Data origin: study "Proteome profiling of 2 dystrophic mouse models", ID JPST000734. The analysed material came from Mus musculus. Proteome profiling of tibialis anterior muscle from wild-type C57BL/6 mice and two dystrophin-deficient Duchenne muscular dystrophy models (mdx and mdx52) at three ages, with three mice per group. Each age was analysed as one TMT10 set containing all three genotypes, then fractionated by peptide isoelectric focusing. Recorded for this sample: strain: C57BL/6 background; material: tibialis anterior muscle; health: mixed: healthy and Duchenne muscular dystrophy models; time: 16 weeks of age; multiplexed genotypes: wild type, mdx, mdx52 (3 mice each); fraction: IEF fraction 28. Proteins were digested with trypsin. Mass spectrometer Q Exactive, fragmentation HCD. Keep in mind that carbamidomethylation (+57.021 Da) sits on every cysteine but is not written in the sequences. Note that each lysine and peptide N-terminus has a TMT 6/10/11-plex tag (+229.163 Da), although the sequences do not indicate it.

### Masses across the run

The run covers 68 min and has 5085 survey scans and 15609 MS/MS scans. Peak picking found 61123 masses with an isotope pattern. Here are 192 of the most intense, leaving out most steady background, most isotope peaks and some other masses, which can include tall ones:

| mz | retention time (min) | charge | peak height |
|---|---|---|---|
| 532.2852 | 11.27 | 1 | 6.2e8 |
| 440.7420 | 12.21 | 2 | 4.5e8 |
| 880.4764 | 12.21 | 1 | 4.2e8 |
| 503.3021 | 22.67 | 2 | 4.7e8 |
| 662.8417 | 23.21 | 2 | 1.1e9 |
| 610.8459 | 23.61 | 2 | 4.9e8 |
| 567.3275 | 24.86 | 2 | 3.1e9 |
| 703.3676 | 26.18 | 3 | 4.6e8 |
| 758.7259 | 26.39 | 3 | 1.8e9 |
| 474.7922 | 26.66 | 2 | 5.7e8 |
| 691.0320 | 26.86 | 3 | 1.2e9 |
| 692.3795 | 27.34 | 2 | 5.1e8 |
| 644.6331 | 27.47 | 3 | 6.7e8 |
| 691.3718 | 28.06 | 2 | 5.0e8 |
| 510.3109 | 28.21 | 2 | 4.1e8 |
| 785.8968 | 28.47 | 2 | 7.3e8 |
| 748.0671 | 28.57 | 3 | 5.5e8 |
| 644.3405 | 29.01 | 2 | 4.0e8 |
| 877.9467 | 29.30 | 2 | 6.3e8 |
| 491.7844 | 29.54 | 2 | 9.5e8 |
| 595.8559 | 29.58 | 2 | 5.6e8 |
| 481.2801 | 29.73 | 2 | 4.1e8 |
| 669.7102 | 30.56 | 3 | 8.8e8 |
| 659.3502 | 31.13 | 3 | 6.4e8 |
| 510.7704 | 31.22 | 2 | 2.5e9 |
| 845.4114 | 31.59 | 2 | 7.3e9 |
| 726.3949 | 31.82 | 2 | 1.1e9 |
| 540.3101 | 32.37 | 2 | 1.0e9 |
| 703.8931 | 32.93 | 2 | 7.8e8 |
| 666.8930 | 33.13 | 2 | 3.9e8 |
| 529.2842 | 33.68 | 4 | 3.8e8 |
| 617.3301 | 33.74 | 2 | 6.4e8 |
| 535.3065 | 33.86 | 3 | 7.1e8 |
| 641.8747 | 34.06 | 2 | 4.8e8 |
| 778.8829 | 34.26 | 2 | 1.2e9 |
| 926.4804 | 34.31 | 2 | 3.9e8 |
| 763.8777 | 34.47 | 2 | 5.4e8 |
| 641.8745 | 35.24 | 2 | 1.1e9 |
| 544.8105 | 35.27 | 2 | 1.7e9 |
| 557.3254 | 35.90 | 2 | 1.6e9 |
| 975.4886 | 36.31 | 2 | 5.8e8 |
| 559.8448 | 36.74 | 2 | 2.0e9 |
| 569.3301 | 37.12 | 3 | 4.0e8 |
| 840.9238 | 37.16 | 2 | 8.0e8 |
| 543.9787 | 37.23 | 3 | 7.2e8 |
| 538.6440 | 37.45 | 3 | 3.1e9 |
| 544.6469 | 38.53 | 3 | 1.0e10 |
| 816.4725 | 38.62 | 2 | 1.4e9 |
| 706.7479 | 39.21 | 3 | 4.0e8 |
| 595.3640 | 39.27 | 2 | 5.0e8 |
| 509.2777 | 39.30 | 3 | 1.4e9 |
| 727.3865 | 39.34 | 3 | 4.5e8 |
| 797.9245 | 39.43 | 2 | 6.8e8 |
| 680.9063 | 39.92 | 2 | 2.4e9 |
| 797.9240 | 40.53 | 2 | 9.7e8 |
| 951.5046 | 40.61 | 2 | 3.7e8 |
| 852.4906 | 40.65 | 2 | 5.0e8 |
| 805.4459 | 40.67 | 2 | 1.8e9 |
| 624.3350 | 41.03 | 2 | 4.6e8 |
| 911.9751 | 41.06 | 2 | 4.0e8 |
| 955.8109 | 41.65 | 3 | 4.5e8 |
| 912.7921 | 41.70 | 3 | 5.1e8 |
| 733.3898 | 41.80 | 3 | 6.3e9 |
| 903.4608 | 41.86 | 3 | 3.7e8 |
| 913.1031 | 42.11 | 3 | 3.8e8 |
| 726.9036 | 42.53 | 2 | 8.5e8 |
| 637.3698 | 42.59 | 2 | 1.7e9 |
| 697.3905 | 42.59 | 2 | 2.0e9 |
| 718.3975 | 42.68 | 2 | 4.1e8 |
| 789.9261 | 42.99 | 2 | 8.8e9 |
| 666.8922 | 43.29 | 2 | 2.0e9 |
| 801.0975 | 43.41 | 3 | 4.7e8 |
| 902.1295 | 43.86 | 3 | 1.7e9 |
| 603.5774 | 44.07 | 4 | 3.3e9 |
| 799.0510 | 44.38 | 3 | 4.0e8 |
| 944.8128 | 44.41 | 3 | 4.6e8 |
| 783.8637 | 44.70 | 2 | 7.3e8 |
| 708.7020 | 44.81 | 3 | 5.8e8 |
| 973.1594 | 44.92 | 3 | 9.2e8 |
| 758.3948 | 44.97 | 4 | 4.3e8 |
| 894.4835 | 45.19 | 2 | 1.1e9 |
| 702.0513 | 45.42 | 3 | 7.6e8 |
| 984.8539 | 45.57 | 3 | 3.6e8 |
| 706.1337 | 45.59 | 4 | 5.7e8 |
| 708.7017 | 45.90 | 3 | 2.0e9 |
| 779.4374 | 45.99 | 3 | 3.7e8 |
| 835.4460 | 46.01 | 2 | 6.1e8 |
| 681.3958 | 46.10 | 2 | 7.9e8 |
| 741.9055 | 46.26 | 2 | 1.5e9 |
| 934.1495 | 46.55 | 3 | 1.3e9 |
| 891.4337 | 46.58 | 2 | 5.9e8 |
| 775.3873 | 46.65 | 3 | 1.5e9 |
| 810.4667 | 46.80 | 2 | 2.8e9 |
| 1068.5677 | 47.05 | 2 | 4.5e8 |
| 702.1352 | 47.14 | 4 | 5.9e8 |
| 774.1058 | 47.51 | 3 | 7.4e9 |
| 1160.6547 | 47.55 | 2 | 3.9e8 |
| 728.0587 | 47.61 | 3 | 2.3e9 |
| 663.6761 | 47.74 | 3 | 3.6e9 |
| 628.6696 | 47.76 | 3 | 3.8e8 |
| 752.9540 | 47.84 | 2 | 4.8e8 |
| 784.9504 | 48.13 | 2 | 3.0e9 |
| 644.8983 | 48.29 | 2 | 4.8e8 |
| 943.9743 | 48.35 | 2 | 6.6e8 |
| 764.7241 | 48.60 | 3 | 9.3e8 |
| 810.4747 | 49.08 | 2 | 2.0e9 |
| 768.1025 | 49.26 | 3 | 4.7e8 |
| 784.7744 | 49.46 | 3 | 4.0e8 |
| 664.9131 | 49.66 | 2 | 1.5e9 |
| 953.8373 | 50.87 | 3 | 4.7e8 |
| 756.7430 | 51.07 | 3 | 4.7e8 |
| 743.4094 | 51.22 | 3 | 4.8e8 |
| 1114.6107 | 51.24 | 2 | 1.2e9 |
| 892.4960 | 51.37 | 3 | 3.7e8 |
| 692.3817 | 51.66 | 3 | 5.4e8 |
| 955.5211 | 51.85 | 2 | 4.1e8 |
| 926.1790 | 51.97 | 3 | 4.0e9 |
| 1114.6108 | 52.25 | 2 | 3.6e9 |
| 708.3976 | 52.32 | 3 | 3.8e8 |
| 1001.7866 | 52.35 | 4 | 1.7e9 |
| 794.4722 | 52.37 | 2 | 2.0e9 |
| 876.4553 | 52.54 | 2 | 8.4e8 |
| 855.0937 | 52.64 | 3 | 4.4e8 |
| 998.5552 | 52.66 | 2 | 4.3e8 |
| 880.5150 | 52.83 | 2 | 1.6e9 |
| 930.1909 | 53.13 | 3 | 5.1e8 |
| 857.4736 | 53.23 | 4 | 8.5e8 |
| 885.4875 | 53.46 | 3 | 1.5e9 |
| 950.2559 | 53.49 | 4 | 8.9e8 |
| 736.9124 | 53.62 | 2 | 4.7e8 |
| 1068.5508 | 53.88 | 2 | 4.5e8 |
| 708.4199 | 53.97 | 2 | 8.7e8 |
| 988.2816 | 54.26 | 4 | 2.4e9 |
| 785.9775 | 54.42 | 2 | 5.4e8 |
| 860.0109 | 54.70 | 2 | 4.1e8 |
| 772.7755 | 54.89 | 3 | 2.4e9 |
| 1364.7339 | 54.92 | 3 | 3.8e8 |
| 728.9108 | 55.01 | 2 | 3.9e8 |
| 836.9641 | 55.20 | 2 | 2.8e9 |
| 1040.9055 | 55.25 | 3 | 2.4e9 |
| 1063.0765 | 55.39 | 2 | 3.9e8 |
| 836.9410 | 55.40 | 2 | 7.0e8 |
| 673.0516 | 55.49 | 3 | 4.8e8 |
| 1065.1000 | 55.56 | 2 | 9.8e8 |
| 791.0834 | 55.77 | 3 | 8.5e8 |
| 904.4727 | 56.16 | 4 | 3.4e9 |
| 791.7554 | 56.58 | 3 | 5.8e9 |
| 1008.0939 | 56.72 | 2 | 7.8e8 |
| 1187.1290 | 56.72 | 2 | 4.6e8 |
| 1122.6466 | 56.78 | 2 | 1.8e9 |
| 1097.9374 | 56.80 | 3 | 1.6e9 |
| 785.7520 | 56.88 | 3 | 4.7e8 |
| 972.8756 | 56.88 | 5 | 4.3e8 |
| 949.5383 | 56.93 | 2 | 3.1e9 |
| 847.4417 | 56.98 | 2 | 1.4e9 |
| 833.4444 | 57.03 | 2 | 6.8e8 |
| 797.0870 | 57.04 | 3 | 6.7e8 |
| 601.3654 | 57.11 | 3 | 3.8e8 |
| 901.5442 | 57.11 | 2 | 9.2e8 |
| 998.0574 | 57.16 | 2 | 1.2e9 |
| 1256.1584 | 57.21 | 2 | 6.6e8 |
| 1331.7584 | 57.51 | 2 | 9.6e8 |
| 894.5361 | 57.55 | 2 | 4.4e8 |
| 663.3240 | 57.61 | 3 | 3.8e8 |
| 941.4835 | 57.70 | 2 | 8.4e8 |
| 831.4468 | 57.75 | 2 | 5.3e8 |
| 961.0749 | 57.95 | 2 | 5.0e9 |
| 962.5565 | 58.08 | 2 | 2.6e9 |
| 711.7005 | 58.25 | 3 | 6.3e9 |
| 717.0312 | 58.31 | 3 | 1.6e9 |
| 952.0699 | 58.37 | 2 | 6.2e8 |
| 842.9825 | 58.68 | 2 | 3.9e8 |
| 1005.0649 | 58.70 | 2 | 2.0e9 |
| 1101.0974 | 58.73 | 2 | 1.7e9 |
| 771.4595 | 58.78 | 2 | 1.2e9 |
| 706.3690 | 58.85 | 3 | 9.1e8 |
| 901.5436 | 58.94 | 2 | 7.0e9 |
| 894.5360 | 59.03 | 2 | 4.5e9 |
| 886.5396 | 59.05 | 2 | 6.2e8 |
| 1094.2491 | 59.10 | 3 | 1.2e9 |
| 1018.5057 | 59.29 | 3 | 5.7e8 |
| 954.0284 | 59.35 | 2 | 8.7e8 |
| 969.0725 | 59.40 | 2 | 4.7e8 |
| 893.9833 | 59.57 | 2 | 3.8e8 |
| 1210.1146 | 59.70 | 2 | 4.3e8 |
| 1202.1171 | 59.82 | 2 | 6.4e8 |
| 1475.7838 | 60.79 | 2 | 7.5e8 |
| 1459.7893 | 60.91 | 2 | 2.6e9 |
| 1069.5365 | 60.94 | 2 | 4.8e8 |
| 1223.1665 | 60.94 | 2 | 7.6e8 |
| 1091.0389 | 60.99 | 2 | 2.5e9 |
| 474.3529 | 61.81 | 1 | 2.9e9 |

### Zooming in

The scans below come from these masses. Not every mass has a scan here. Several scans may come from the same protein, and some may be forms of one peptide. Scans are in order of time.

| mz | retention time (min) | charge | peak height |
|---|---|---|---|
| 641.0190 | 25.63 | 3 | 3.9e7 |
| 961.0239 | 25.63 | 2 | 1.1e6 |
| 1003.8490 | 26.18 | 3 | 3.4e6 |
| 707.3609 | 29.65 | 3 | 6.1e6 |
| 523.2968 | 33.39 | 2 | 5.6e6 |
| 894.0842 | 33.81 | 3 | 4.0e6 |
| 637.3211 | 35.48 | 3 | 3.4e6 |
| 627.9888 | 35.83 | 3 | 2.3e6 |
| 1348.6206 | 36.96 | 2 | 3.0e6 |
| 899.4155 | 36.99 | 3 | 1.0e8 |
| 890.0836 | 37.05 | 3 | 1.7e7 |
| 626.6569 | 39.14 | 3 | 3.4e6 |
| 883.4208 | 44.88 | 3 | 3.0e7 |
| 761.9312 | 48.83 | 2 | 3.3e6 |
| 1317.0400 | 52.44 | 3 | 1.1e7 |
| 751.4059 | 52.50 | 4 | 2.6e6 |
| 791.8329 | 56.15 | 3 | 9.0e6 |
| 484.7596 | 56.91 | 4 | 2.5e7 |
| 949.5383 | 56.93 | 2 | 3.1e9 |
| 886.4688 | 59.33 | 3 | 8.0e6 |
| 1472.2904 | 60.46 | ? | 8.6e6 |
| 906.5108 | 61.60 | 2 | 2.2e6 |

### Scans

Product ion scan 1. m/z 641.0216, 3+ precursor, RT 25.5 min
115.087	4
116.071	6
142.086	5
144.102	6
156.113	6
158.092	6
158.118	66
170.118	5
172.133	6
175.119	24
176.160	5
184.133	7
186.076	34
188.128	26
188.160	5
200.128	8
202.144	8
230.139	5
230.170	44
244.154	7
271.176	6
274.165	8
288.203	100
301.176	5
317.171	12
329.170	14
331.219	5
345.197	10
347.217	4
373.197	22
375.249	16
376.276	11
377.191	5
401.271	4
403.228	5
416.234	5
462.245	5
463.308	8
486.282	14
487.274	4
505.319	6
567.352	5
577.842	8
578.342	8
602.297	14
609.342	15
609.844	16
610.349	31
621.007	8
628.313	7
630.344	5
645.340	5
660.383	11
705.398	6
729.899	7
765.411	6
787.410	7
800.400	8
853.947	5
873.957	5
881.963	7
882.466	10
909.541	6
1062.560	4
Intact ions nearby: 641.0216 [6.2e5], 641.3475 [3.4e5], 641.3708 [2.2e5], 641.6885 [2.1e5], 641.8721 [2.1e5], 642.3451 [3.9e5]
Peak labels:
| m/z | ion |
|---|---|
| 230.17 | whole tag |
| 602.30 | b4 |
| 376.28 | y1 |
| 660.38 | y8(2+) |
| 345.20 | b1 |
| 244.15 | y2-H2O(2+) |
| 705.40 | y4 |
| 505.32 | y2 |
| 567.35 | y6(2+) |
| 416.23 | b2 |
| 487.27 | b3 |
Assignment: DAADGEAKAEEK
Estimated probability: 90%
Also possible: nothing close

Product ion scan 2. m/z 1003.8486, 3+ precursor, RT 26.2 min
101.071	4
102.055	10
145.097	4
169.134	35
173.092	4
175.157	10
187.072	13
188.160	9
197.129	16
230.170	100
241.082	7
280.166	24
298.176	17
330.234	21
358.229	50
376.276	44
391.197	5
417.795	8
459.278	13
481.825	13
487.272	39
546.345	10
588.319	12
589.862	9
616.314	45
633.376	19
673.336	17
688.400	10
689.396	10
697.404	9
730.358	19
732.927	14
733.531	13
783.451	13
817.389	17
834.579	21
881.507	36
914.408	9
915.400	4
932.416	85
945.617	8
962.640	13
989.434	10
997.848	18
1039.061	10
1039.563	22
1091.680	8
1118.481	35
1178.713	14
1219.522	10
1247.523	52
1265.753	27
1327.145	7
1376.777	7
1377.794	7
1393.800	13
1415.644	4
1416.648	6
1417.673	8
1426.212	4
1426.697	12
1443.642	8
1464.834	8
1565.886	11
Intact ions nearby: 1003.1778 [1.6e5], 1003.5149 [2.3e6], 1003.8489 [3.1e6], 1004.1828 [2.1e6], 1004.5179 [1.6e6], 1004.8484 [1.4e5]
Peak labels:
| m/z | ion |
|---|---|
| 230.17 | whole tag |
| 932.42 | b7 |
| 1247.52 | b10 |
| 358.23 | b1 |
| 616.31 | b3 |
| 376.28 | y1 |
| 487.27 | b2 |
| 881.51 | y12(2+) |
| 1118.48 | b9 |
| 169.13 | PV-CO internal |
| 1265.75 | y7 |
| 280.17 | PVT-H2O internal |
| 1039.56 | y15(2+) M+1 |
| 834.58 | y3 |
| 330.23 | a1 |
| 730.36 | b5 |
| 633.38 | y7(2+) |
| 997.85 | parent-NH3(3+) |
| 673.34 | b4 |
| 817.39 | b6 |
| 298.18 | PVT internal |
| 197.13 | PV internal |
| 1178.71 | y6 |
| 732.93 | y9(2+) |
| 962.64 | y4 |
| 481.83 | y4(2+) |
| 1393.80 | y8 |
| 459.28 | a2 |
| 187.07 | EG internal |
| 783.45 | y10(2+) |
| 733.53 | y2 |
| 588.32 | a3 |
| 1565.89 | y10 |
| 546.35 | y5(2+) |
| 989.43 | b8 |
| 1039.06 | y15(2+) |
| 688.40 | y8-H2O(2+) |
| 1219.52 | a10 |
| 102.06 | immonium E |
| 697.40 | y8(2+) |
| 914.41 | b7-H2O |
| 589.86 | y6(2+) |
| 1443.64 | b12 |
| 945.62 | y4-NH3 |
| 1091.68 | y5 |
| 417.80 | y3(2+) |
| 1464.83 | y9 |
| 1376.78 | y8-NH3 |
| 1416.65 | a12 M+1 |
| 173.09 | TA internal |
| 145.10 | TA-CO internal |
| 101.07 | immonium Q |
| 1415.64 | a12 |
Assignment: QEEGGSDGEEPVTAQSSEQTKK selected as M+1
Estimated probability: 99%
Also possible: nothing close

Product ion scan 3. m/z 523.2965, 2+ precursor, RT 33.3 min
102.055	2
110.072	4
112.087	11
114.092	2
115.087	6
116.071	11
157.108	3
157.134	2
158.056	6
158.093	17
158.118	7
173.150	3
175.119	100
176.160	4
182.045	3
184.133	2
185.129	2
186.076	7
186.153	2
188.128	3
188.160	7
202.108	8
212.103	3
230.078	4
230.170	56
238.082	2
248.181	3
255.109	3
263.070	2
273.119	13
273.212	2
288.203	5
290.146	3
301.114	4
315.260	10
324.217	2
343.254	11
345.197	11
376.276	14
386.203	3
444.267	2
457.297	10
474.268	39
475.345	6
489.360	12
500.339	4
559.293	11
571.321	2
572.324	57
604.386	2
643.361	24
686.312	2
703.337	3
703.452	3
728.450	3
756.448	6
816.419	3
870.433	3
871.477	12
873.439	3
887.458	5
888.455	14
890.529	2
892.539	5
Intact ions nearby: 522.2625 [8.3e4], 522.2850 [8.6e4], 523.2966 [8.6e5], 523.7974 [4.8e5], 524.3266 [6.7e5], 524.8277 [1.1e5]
Peak labels:
| m/z | ion |
|---|---|
| 175.12 | y1 |
| 572.32 | b3 |
| 230.17 | whole tag |
| 474.27 | y4 |
| 643.36 | b4 |
| 158.09 | y1-NH3 |
| 273.12 | y2-NH3 |
| 871.48 | b6 |
| 112.09 | immonium R-NH3 |
| 343.25 | b1 |
| 457.30 | b2 |
| 315.26 | a1 |
| 756.45 | b5 |
| 301.11 | NDA internal |
| 230.08 | ND internal |
| 290.15 | y2 |
| 157.11 | y1-H2O |
| 728.45 | a5 |
| 386.20 | y3-NH3 |
| 703.34 | y6 |
| 157.13 | AL-CO internal |
| 686.31 | y6-NH3 |
| 185.13 | AL internal |
Assignment: LNDALDR
Estimated probability: 99%
Also possible: nothing close

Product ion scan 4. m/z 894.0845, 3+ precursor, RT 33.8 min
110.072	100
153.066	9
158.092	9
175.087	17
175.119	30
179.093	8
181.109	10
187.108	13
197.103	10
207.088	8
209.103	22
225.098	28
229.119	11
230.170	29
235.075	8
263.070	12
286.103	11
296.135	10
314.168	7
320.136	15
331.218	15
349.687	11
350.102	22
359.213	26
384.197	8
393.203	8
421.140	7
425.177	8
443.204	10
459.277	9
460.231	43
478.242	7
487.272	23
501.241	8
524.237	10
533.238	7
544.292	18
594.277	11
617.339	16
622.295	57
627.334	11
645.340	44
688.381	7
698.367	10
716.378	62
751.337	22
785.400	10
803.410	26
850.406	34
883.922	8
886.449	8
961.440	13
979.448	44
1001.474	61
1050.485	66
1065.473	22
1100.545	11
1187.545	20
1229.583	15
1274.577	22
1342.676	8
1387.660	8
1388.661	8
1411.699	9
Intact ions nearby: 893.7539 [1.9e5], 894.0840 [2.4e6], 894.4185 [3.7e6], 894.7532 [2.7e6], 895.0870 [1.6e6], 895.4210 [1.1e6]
Peak labels:
| m/z | ion |
|---|---|
| 110.07 | immonium H |
| 1050.49 | y9 |
| 716.38 | b5 |
| 1001.47 | b8-CH4SO |
| 622.30 | y5 |
| 979.45 | y8 |
| 645.34 | b4 |
| 460.23 | y3-H2O |
| 850.41 | y7 |
| 175.12 | y1 |
| 230.17 | whole tag |
| 225.10 | SH internal |
| 359.21 | b1 |
| 803.41 | b6 |
| 487.27 | b2 |
| 751.34 | y6 |
| 209.10 | HA internal |
| 350.10 | SM(ox)D internal |
| 1065.47 | b8 |
| 1274.58 | y11 |
| 1187.55 | y10 |
| 544.29 | b3 |
| 1229.58 | b10-CH4SO |
| 331.22 | a1 |
| 961.44 | y8-H2O |
| 263.07 | M(ox)D internal |
| 229.12 | VE internal |
| 1100.55 | b9-CH4SO |
| 594.28 | y10(2+) |
| 627.33 | b4-H2O |
| 296.14 | SHA internal |
| 181.11 | HA-CO internal |
| 698.37 | b5-H2O |
| 785.40 | b6-H2O |
| 197.10 | SH-CO internal |
| 158.09 | y1-NH3 |
| 459.28 | a2 |
| 886.45 | b7-CH4SO |
| 1342.68 | b11-CH4SO |
| 207.09 | SH-H2O internal |
| 235.08 | SM(ox) internal |
| 425.18 | SHAE internal |
| 1388.66 | b11-H2O |
| 1387.66 | y12 |
| 688.38 | a5 |
| 478.24 | y3 |
| 421.14 | ASM(ox)D internal |
Assignment: EQGTASM(ox)DVELSHAEVEGSW(ox)TR
Estimated probability: 75%
Also possible: anything else [25%]

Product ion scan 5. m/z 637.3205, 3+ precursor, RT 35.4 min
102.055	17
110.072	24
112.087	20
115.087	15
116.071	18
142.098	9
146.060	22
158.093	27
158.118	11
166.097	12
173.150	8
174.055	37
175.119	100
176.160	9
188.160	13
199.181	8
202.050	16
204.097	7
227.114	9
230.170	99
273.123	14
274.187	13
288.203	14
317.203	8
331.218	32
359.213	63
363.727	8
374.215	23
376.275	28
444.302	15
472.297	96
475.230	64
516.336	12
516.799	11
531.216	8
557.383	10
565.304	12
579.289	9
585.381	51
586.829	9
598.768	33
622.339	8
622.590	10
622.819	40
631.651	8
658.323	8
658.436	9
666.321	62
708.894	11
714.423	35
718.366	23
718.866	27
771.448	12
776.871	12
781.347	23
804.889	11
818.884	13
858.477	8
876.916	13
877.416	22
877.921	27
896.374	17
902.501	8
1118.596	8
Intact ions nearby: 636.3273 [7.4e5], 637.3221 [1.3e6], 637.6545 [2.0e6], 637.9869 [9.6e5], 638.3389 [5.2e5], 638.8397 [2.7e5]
Peak labels:
| m/z | ion |
|---|---|
| 175.12 | y1 |
| 230.17 | whole tag |
| 472.30 | b2 |
| 475.23 | y3-NH3 |
| 359.21 | b1 |
| 666.32 | y5 |
| 585.38 | b3 |
| 622.82 | b9(2+) |
| 714.42 | b4 |
| 598.77 | y10(2+) |
| 331.22 | a1 |
| 158.09 | y1-NH3 |
| 781.35 | y6 |
| 112.09 | immonium R-NH3 |
| 896.37 | y7 |
| 102.06 | immonium E |
| 444.30 | a2 |
| 274.19 | y2 |
| 818.88 | b12(2+) |
| 565.30 | b8(2+) |
| 771.45 | b5 |
| 557.38 | a3 |
| 579.29 | y4 |
| 631.65 | parent-NH3(3+) |
| 858.48 | b6 |
Assignment: ELIEGSRDDSSW(diox)VR
Estimated probability: 90%
Also possible: nothing close

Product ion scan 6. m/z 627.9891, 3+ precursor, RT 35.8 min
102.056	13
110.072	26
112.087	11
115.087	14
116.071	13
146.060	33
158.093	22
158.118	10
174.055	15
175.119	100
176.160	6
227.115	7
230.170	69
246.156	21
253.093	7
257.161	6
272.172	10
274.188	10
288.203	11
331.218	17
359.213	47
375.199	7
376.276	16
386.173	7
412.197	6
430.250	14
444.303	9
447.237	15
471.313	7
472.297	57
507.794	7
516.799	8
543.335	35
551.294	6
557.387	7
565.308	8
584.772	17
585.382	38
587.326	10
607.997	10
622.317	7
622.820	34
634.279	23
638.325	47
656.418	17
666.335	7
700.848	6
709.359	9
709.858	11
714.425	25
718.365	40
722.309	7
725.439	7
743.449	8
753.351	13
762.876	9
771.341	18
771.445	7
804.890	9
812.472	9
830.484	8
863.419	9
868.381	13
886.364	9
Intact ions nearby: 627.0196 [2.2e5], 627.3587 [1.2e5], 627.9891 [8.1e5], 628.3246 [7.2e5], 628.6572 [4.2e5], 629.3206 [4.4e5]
Compared with scan 5, the neutral mass is about 27.99 Da lighter. Recurring here: scan 5's b2, b3, b4, b5, b8(2+), b9(2+), y1 and y2. Moved by the same mass, divided by the ion's charge: that scan's b12(2+) to 804.89, y4 to 551.29, y5 to 638.33, y6 to 753.35, y7 to 868.38.
Peak labels:
| m/z | ion |
|---|---|
| 175.12 | y1 |
| 230.17 | whole tag |
| 472.30 | b2 |
| 638.33 | y5 |
| 359.21 | b1 |
| 585.38 | b3 |
| 622.82 | b9(2+) |
| 714.43 | b4 |
| 158.09 | y1-NH3 |
| 584.77 | y10(2+) |
| 331.22 | a1 |
| 447.24 | y3-NH3 |
| 102.06 | immonium E |
| 753.35 | y6 |
| 868.38 | y7 |
| 709.86 | b11(2+) |
| 112.09 | immonium R-NH3 |
| 274.19 | y2 |
| 444.30 | a2 |
| 804.89 | b12(2+) |
| 565.31 | b8(2+) |
| 743.45 | a5 |
| 622.32 | parent-NH3(3+) |
| 507.79 | b7(2+) |
| 771.45 | b5 |
| 666.34 | b10(2+) |
| 557.39 | a3 |
| 700.85 | b11-H2O(2+) |
| 551.29 | y4 |
| 257.16 | y2-NH3 |
Assignment: ELIEGSRDDSSW(kyn)VR
Estimated probability: 90%
Also possible: nothing close

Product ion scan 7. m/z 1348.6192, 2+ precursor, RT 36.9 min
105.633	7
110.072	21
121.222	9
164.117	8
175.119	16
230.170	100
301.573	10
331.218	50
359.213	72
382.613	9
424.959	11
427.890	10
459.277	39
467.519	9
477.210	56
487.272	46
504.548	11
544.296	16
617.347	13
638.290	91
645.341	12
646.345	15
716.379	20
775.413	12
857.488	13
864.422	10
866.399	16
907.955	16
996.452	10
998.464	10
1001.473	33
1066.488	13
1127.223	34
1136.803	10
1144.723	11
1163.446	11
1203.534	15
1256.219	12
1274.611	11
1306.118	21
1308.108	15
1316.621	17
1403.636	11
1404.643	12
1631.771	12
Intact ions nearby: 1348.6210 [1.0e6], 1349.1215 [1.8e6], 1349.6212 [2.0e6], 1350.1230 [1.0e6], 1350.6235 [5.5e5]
Peak labels:
| m/z | ion |
|---|---|
| 230.17 | whole tag |
| 638.29 | y5 |
| 359.21 | b1 |
| 477.21 | y3-NH3 |
| 331.22 | a1 |
| 487.27 | b2 |
| 459.28 | a2 |
| 1001.47 | b8-CH4SO |
| 110.07 | immonium H |
| 716.38 | b5 |
| 1316.62 | parent-CH4SO(2+) |
| 544.30 | b3 |
| 866.40 | y7 |
| 175.12 | y1 |
| 1203.53 | y10 |
| 1066.49 | y9 |
| 617.35 | a4 |
| 645.34 | b4 |
| 1631.77 | y14 |
Assignment: EQGTASM(ox)DVELSHAEVEGSW(diox)TR
Estimated probability: 85%
Also possible: anything else [15%]

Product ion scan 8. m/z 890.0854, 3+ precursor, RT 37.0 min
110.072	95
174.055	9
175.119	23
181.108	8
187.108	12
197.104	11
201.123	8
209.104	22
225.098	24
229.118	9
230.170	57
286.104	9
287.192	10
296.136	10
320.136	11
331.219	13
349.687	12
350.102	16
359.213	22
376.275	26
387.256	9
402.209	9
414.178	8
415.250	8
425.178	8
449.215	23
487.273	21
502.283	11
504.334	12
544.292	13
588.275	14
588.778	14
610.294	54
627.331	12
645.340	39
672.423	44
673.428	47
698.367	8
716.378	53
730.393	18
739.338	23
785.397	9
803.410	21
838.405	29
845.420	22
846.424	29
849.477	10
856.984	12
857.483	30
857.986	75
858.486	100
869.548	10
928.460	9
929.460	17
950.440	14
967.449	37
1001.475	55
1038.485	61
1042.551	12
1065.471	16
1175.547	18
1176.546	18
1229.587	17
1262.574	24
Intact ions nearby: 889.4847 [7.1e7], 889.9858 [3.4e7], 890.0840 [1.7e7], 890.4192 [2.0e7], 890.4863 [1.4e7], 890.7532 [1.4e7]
Relative to scan 7, this peptide measures about 27.99 Da lighter. Shared peaks include that scan's b1, b2, b3, b4, b5 and y1. Moved by the same mass: scan 7's y5 to 610.29, y7 to 838.41, y9 to 1038.49, y10 to 1175.55.
Peak labels:
| m/z | ion |
|---|---|
| 110.07 | immonium H |
| 1038.49 | y9 |
| 230.17 | whole tag |
| 1001.48 | b8-CH4SO |
| 610.29 | y5 |
| 716.38 | b5 |
| 645.34 | b4 |
| 967.45 | y8 |
| 838.41 | y7 |
| 1262.57 | y11 |
| 225.10 | SH internal |
| 175.12 | y1 |
| 449.22 | y3-NH3 |
| 739.34 | y6 |
| 209.10 | HA internal |
| 359.21 | b1 |
| 803.41 | b6 |
| 487.27 | b2 |
| 1176.55 | y10 M+1 |
| 1175.55 | y10 |
| 1229.59 | b10-CH4SO |
| 350.10 | SM(ox)D internal |
| 1065.47 | b8 |
| 588.78 | y10(2+) M+1 |
| 588.28 | y10(2+) |
| 950.44 | b7 |
| 544.29 | b3 |
| 331.22 | a1 |
| 627.33 | b4-H2O |
| 197.10 | SH-CO internal |
| 296.14 | SHA internal |
| 785.40 | b6-H2O |
| 229.12 | VE internal |
| 181.11 | HA-CO internal |
| 698.37 | b5-H2O |
| 425.18 | SHAE internal |
| 201.12 | LS internal |
Assignment: EQGTASM(ox)DVELSHAEVEGSW(kyn)TR
Estimated probability: 85%
Also possible: anything else [15%]

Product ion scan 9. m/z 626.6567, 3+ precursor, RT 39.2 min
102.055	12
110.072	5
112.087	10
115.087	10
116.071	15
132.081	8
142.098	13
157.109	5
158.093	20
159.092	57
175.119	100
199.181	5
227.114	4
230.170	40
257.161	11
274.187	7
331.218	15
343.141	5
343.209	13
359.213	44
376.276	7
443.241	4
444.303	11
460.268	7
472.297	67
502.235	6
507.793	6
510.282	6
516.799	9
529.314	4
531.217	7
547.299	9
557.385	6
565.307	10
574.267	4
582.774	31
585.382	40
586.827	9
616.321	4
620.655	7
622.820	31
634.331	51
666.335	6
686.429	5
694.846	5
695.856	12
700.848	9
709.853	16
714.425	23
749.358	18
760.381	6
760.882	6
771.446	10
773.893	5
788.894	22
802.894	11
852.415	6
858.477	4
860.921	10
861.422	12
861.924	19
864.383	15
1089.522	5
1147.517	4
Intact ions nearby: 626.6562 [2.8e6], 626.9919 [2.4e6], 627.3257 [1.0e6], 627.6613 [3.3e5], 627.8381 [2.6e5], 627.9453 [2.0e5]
Relative to scan 6, the neutral mass is about 4.00 Da lighter. Shared peaks include scan 6's b5, b7(2+), b8(2+), b9(2+), b10(2+), b11(2+), y1 and y2. Shifted by that mass, divided by the ion's charge: that scan's b12(2+) to 802.89, y4 to 547.30, y5 to 634.33, y6 to 749.36, y7 to 864.38.
Peak labels:
| m/z | ion |
|---|---|
| 175.12 | y1 |
| 472.30 | b2 |
| 159.09 | immonium W |
| 634.33 | y5 |
| 359.21 | b1 |
| 585.38 | b3 |
| 230.17 | whole tag |
| 582.77 | y10(2+) |
| 622.82 | b9(2+) |
| 714.43 | b4 |
| 158.09 | y1-NH3 |
| 749.36 | y6 |
| 709.85 | b11(2+) |
| 331.22 | a1 |
| 864.38 | y7 |
| 102.06 | immonium E |
| 257.16 | y2-NH3 |
| 444.30 | a2 |
| 802.89 | b12(2+) |
| 771.45 | b5 |
| 565.31 | b8(2+) |
| 112.09 | immonium R-NH3 |
| 547.30 | y4 |
| 700.85 | b11-H2O(2+) |
| 620.66 | parent-H2O(3+) |
| 274.19 | y2 |
| 460.27 | y3 |
| 557.39 | a3 |
| 502.24 | y8-NH3(2+) |
| 507.79 | b7(2+) |
| 666.34 | b10(2+) |
| 760.88 | y13(2+) M+1 |
| 760.38 | y13(2+) |
| 157.11 | y1-H2O |
| 686.43 | a4 |
| 443.24 | y3-NH3 |
| 1147.52 | y10-NH3 |
| 858.48 | b6 |
| 616.32 | y5-H2O |
Assignment: ELIEGSRDDSSWVR
Estimated probability: 99%
Also possible: nothing close

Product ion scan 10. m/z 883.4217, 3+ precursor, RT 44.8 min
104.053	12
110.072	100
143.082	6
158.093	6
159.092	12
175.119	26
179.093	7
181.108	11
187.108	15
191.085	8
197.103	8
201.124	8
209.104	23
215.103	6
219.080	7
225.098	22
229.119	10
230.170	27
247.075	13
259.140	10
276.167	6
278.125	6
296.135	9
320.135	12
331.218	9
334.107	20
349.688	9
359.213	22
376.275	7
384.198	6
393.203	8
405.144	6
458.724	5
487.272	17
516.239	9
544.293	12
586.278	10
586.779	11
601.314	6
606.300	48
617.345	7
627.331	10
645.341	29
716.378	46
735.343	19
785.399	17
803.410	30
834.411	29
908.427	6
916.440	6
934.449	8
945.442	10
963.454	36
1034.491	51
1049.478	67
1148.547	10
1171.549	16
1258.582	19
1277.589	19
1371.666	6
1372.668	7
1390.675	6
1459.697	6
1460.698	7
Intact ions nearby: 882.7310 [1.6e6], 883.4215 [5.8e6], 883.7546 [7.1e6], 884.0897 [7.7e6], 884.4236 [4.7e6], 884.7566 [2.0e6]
Against scan 8, this peptide measures about 19.99 Da lighter. Recurring here: scan 8's b1, b2, b3, b4, b5, b6 and y1.
Peak labels:
| m/z | ion |
|---|---|
| 110.07 | immonium H |
| 1049.48 | b8 |
| 1034.49 | y9 |
| 606.30 | y5 |
| 716.38 | b5 |
| 963.45 | y8 |
| 803.41 | b6 |
| 834.41 | y7 |
| 645.34 | b4 |
| 230.17 | whole tag |
| 175.12 | y1 |
| 209.10 | HA internal |
| 359.21 | b1 |
| 225.10 | SH internal |
| 334.11 | SMD internal |
| 1277.59 | b10 |
| 735.34 | y6 |
| 1258.58 | y11 |
| 785.40 | b6-H2O |
| 487.27 | b2 |
| 1171.55 | y10 |
| 187.11 | DV-CO internal |
| 247.08 | MD internal |
| 544.29 | b3 |
| 104.05 | immonium M |
| 159.09 | immonium W |
| 181.11 | HA-CO internal |
| 586.78 | y10(2+) M+1 |
| 229.12 | VE internal |
| 945.44 | y8-H2O |
| 1148.55 | b9 |
| 627.33 | b4-H2O |
| 259.14 | y2-NH3 |
| 586.28 | y10(2+) |
| 296.14 | SHA internal |
| 331.22 | a1 |
| 201.12 | LS internal |
| 934.45 | b7 |
| 191.09 | SM-CO internal |
| 197.10 | SH-CO internal |
| 1460.70 | b12-H2O M+1 |
| 1372.67 | b11-H2O |
| 617.35 | a4 |
| 219.08 | SM internal |
| 1371.67 | y12 |
| 158.09 | y1-NH3 |
| 276.17 | y2 |
| 215.10 | DV internal |
| 1459.70 | b12-H2O |
| 405.14 | ASMD internal |
| 1390.68 | b11 |
| 916.44 | b7-H2O |
| 278.13 | SHA-H2O internal |
Assignment: EQGTASMDVELSHAEVEGSWTR
Estimated probability: 99%
Also possible: nothing close

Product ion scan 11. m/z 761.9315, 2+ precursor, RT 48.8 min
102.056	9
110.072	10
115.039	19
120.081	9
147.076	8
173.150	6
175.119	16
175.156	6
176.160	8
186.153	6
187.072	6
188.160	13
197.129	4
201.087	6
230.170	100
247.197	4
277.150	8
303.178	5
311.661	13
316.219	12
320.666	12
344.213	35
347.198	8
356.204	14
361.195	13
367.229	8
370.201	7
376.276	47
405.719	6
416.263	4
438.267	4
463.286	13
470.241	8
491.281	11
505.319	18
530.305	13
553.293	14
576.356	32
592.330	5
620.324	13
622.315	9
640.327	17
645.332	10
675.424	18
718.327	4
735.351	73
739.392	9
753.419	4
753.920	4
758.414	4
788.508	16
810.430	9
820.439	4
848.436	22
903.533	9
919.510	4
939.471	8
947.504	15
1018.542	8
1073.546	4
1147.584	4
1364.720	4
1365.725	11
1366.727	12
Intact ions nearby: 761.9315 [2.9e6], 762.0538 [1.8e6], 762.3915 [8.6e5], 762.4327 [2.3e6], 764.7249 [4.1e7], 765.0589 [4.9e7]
Peak labels:
| m/z | ion |
|---|---|
| 230.17 | whole tag |
| 735.35 | b4 |
| 376.28 | y1 |
| 344.21 | b1 |
| 576.36 | y3 |
| 848.44 | b5 |
| 505.32 | y2 |
| 675.42 | y4 |
| 788.51 | y5 |
| 947.50 | b6 |
| 620.32 | b3 |
| 463.29 | a2 |
| 316.22 | a1 |
| 491.28 | b2 |
| 120.08 | immonium F |
| 102.06 | immonium E |
| 903.53 | y6 |
| 1018.54 | b7 |
| 201.09 | AE internal |
| 592.33 | a3 |
| 753.92 | parent-NH3(2+) M+1 |
| 718.33 | b4-NH3 |
| 1147.58 | b8 |
| 820.44 | a5 |
| 753.42 | parent-NH3(2+) |
| 919.51 | a6 |
Assignment: NFEDIVAEK
Estimated probability: 99%
Also possible: nothing close

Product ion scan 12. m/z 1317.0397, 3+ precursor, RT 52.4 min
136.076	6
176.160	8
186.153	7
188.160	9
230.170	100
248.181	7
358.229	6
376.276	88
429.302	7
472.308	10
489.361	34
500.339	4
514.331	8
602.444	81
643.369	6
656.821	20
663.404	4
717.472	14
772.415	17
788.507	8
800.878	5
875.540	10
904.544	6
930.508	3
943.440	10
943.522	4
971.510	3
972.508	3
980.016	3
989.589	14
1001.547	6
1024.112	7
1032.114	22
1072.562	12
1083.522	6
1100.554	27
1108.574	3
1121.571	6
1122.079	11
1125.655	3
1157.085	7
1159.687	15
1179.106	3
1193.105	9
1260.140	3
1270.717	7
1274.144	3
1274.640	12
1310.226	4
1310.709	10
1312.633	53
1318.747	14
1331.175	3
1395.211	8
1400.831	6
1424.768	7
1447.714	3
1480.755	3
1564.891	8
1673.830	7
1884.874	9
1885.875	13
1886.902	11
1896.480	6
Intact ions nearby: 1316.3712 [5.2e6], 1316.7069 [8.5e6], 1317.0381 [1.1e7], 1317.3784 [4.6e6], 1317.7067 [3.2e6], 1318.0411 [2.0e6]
Peak labels:
| m/z | ion |
|---|---|
| 230.17 | whole tag |
| 376.28 | y1 |
| 602.44 | y3 |
| 1312.63 | b9 |
| 489.36 | y2 |
| 1100.55 | b7 |
| 1032.11 | y15(2+) |
| 656.82 | b9(2+) |
| 772.42 | b4 |
| 1159.69 | y9 |
| 989.59 | y7 |
| 717.47 | y4 |
| 1885.88 | b15 M+1 |
| 1274.64 | b19(2+) M+1 |
| 1072.56 | a7 |
| 1122.08 | b16(2+) M+1 |
| 875.54 | y6 |
| 1884.87 | b15 |
| 788.51 | y5 |
| 514.33 | b2 |
| 1270.72 | y10-NH3 |
| 1157.09 | b17(2+) |
| 429.30 | KA internal |
| 1083.52 | b7-NH3 |
| 358.23 | b1 |
| 1400.83 | y11 |
| 1121.57 | b16(2+) |
| 643.37 | b3 |
| 136.08 | immonium Y |
| 663.40 | KAAY internal |
| 943.52 | a6 |
| 500.34 | KAA internal |
| 972.51 | b6 M+1 |
| 1274.14 | b19(2+) |
| 971.51 | b6 |
Assignment: QREEQAEPDGTEVADKAAYLQGLNSADLLK selected as M+2
Estimated probability: 85%
Also possible: QREEQAEPDGTEVADKAAYLQ(deam)GLNSADLLK selected as M+1 [15%]
Deamidation and a 13C precursor both add about 1 Da.

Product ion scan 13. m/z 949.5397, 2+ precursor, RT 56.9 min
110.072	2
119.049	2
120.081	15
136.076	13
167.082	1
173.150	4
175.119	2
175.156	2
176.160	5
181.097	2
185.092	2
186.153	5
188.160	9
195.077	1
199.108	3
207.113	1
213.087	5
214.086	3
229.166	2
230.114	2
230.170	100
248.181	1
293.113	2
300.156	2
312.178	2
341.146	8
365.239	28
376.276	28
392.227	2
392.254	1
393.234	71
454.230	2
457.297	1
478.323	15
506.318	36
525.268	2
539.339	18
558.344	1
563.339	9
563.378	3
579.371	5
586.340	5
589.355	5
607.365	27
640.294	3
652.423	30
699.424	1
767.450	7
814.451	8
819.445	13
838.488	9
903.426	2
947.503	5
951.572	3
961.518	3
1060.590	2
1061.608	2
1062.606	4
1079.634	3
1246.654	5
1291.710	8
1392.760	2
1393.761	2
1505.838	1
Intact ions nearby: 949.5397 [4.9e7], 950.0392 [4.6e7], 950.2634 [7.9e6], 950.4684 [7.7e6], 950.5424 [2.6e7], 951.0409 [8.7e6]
Peak labels:
| m/z | ion |
|---|---|
| 230.17 | whole tag |
| 393.23 | b1 |
| 506.32 | b2 |
| 652.42 | y3 |
| 365.24 | a1 |
| 376.28 | y1 |
| 607.37 | b3 |
| 539.34 | y2 |
| 478.32 | a2 |
| 819.45 | b5 |
| 136.08 | immonium Y |
| 838.49 | y5 |
| 341.15 | PDQ internal |
| 1291.71 | y9 |
| 767.45 | y4 |
| 1246.65 | b9 |
| 947.50 | b6 |
| 213.09 | PD internal |
| 579.37 | a3 |
| 589.36 | b3-H2O |
| 1062.61 | y7-NH3 |
| 1079.63 | y7 |
| 951.57 | y6 |
| 640.29 | PDQLAD internal |
| 199.11 | TP internal |
| 1393.76 | y10 M+1 |
| 1392.76 | y10 |
| 1060.59 | b7 |
| 185.09 | PD-CO internal |
| 181.10 | TP-H2O internal |
| 300.16 | LAD internal |
| 525.27 | PDQLA internal |
| 454.23 | PDQL internal |
| 1505.84 | y11 |
Assignment: YITPDQLADLYK
Estimated probability: 99%
Also possible: nothing close

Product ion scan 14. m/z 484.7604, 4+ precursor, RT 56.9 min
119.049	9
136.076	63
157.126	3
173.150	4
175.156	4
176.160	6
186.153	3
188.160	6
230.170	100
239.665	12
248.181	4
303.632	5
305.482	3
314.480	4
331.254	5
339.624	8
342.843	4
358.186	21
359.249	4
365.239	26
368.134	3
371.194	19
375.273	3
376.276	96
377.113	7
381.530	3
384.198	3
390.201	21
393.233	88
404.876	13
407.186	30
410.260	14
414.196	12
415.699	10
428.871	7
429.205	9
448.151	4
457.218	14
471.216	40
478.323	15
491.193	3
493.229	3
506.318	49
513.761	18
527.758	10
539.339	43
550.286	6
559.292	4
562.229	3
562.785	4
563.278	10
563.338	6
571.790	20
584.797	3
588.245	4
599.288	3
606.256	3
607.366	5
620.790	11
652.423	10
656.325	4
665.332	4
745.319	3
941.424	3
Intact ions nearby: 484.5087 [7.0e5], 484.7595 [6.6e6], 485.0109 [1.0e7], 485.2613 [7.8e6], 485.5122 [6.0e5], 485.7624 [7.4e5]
Against scan 13, this peptide measures about 37.95 Da heavier. The peaks in common include scan 13's b1, b2, b3, y1, y2 and y3.
Peak labels:
| m/z | ion |
|---|---|
| 230.17 | whole tag |
| 376.28 | y1 |
| 393.23 | b1 |
| 136.08 | immonium Y |
| 506.32 | b2 |
| 539.34 | y2 |
| 365.24 | a1 |
| 478.32 | a2 |
| 652.42 | y3 |
| 550.29 | y7-H2O(2+) |
| 607.37 | b3 |
| 656.33 | y9-H2O(2+) |
| 665.33 | y9(2+) |
| 559.29 | y7(2+) |
| 359.25 | y1-NH3 |
Assignment: YITPDQLADLYK with a calcium ion in place of two protons (+37.947 Da); the site is not settled
Estimated probability: 90%
Also possible: nothing close

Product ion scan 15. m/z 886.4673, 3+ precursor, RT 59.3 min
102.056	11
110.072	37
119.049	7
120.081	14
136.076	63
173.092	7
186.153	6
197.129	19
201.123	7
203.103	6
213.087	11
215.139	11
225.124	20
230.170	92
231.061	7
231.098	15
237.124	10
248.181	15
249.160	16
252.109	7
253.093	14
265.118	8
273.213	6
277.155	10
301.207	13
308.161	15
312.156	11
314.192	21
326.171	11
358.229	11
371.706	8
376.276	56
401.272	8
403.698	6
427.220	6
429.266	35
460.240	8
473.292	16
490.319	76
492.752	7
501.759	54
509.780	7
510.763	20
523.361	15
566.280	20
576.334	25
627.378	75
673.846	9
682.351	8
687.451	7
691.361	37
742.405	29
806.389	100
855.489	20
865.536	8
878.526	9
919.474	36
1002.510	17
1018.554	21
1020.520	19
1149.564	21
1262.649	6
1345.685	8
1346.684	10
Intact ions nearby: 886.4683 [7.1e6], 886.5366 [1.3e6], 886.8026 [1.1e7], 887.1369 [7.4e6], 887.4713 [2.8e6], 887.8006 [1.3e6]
Peak labels:
| m/z | ion |
|---|---|
| 806.39 | b6 |
| 230.17 | whole tag |
| 490.32 | y2 |
| 627.38 | y3 |
| 136.08 | immonium Y |
| 376.28 | y1 |
| 691.36 | b5 |
| 110.07 | immonium H |
| 919.47 | b7 |
| 429.27 | b3 |
| 742.41 | y4 |
| 576.33 | b4 |
| 1149.56 | b9 |
| 1018.55 | y6 |
| 314.19 | y3(2+) |
| 855.49 | y5 |
| 1020.52 | b8 |
| 197.13 | LT-H2O internal |
| 1002.51 | b8-H2O |
| 473.29 | y2-NH3 |
| 249.16 | YL-CO internal |
| 231.10 | TE internal |
| 253.09 | DH internal |
| 120.08 | immonium F |
| 301.21 | b1 |
| 215.14 | LT internal |
| 102.06 | immonium E |
| 213.09 | TE-H2O internal |
| 358.23 | b2 |
| 237.12 | TY-CO internal |
| 277.16 | YL internal |
| 1346.68 | b11-H2O M+1 |
| 371.71 | y4(2+) |
| 265.12 | TY internal |
| 1345.69 | b11-H2O |
| 401.27 | a3 |
| 252.11 | HN internal |
| 509.78 | y6(2+) |
| 231.06 | DD internal |
| 273.21 | a1 |
| 1262.65 | b10 |
| 203.10 | TE-CO internal |
Assignment: AGAFDDLTELTYLYLDHNK
Estimated probability: 99%
Also possible: nothing close

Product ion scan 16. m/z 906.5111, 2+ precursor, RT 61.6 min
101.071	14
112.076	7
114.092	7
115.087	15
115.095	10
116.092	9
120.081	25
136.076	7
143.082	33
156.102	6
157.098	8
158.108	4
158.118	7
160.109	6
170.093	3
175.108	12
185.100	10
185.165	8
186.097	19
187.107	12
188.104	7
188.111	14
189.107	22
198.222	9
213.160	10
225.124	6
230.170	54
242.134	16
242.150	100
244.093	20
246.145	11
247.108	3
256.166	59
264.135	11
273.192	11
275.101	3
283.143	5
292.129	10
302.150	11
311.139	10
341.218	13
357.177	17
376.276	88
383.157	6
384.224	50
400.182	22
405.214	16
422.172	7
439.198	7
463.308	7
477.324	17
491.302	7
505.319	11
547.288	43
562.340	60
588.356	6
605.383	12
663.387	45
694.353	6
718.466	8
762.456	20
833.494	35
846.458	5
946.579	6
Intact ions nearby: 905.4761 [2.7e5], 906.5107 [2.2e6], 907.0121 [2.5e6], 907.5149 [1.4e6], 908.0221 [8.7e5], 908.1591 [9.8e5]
Peak labels: nothing assigned
Assignment: unidentified

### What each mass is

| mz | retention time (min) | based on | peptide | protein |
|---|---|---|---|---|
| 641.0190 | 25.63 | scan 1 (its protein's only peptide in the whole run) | DAADGEAKAEEK | Basp1 (rests on one peptide) |
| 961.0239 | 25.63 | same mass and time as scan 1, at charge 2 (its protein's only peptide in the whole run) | DAADGEAKAEEK | Basp1 (rests on one peptide) |
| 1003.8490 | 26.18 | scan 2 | QEEGGSDGEEPVTAQSSEQTKK selected as M+1 | Dst |
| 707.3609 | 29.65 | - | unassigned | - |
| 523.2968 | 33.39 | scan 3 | LNDALDR | Dst (or a close relative) |
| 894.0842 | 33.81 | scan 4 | EQGTASM(ox)DVELSHAEVEGSW(ox)TR (uncertain) | Obscn, if the peptide is right |
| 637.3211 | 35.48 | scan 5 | ELIEGSRDDSSW(diox)VR | Dst |
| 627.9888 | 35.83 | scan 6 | ELIEGSRDDSSW(kyn)VR | Dst |
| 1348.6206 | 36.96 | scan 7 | EQGTASM(ox)DVELSHAEVEGSW(diox)TR | Obscn |
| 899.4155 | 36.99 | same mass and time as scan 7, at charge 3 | EQGTASM(ox)DVELSHAEVEGSW(diox)TR | Obscn |
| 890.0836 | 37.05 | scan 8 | EQGTASM(ox)DVELSHAEVEGSW(kyn)TR | Obscn |
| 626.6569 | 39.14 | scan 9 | ELIEGSRDDSSWVR | Dst |
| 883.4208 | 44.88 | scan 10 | EQGTASMDVELSHAEVEGSWTR | Obscn |
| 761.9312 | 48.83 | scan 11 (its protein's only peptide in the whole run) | NFEDIVAEK | Cwf19l2 (rests on one peptide) |
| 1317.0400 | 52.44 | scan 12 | QREEQAEPDGTEVADKAAYLQGLNSADLLK selected as M+2 | Myh2 |
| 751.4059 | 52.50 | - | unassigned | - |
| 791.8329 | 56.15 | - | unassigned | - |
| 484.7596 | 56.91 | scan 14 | YITPDQLADLYK and a calcium ion in place of two protons (+37.947 Da), position not fixed by the fragments | Eno1 |
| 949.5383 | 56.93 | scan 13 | YITPDQLADLYK | Eno1 |
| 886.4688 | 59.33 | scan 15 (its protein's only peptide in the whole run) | AGAFDDLTELTYLYLDHNK | Chad (rests on one peptide) |
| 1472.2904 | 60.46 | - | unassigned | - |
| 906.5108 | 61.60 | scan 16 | unassigned | - |

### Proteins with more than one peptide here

- Scans 2, 3, 5, 6 and 9: 3 peptides of Dystonin (Dst, Q91ZU6). These scans cover residues 1965-1986, 6702-6715 and 6988-6994 of its 7393 residues. 1 of the peptides could also come from a close relative.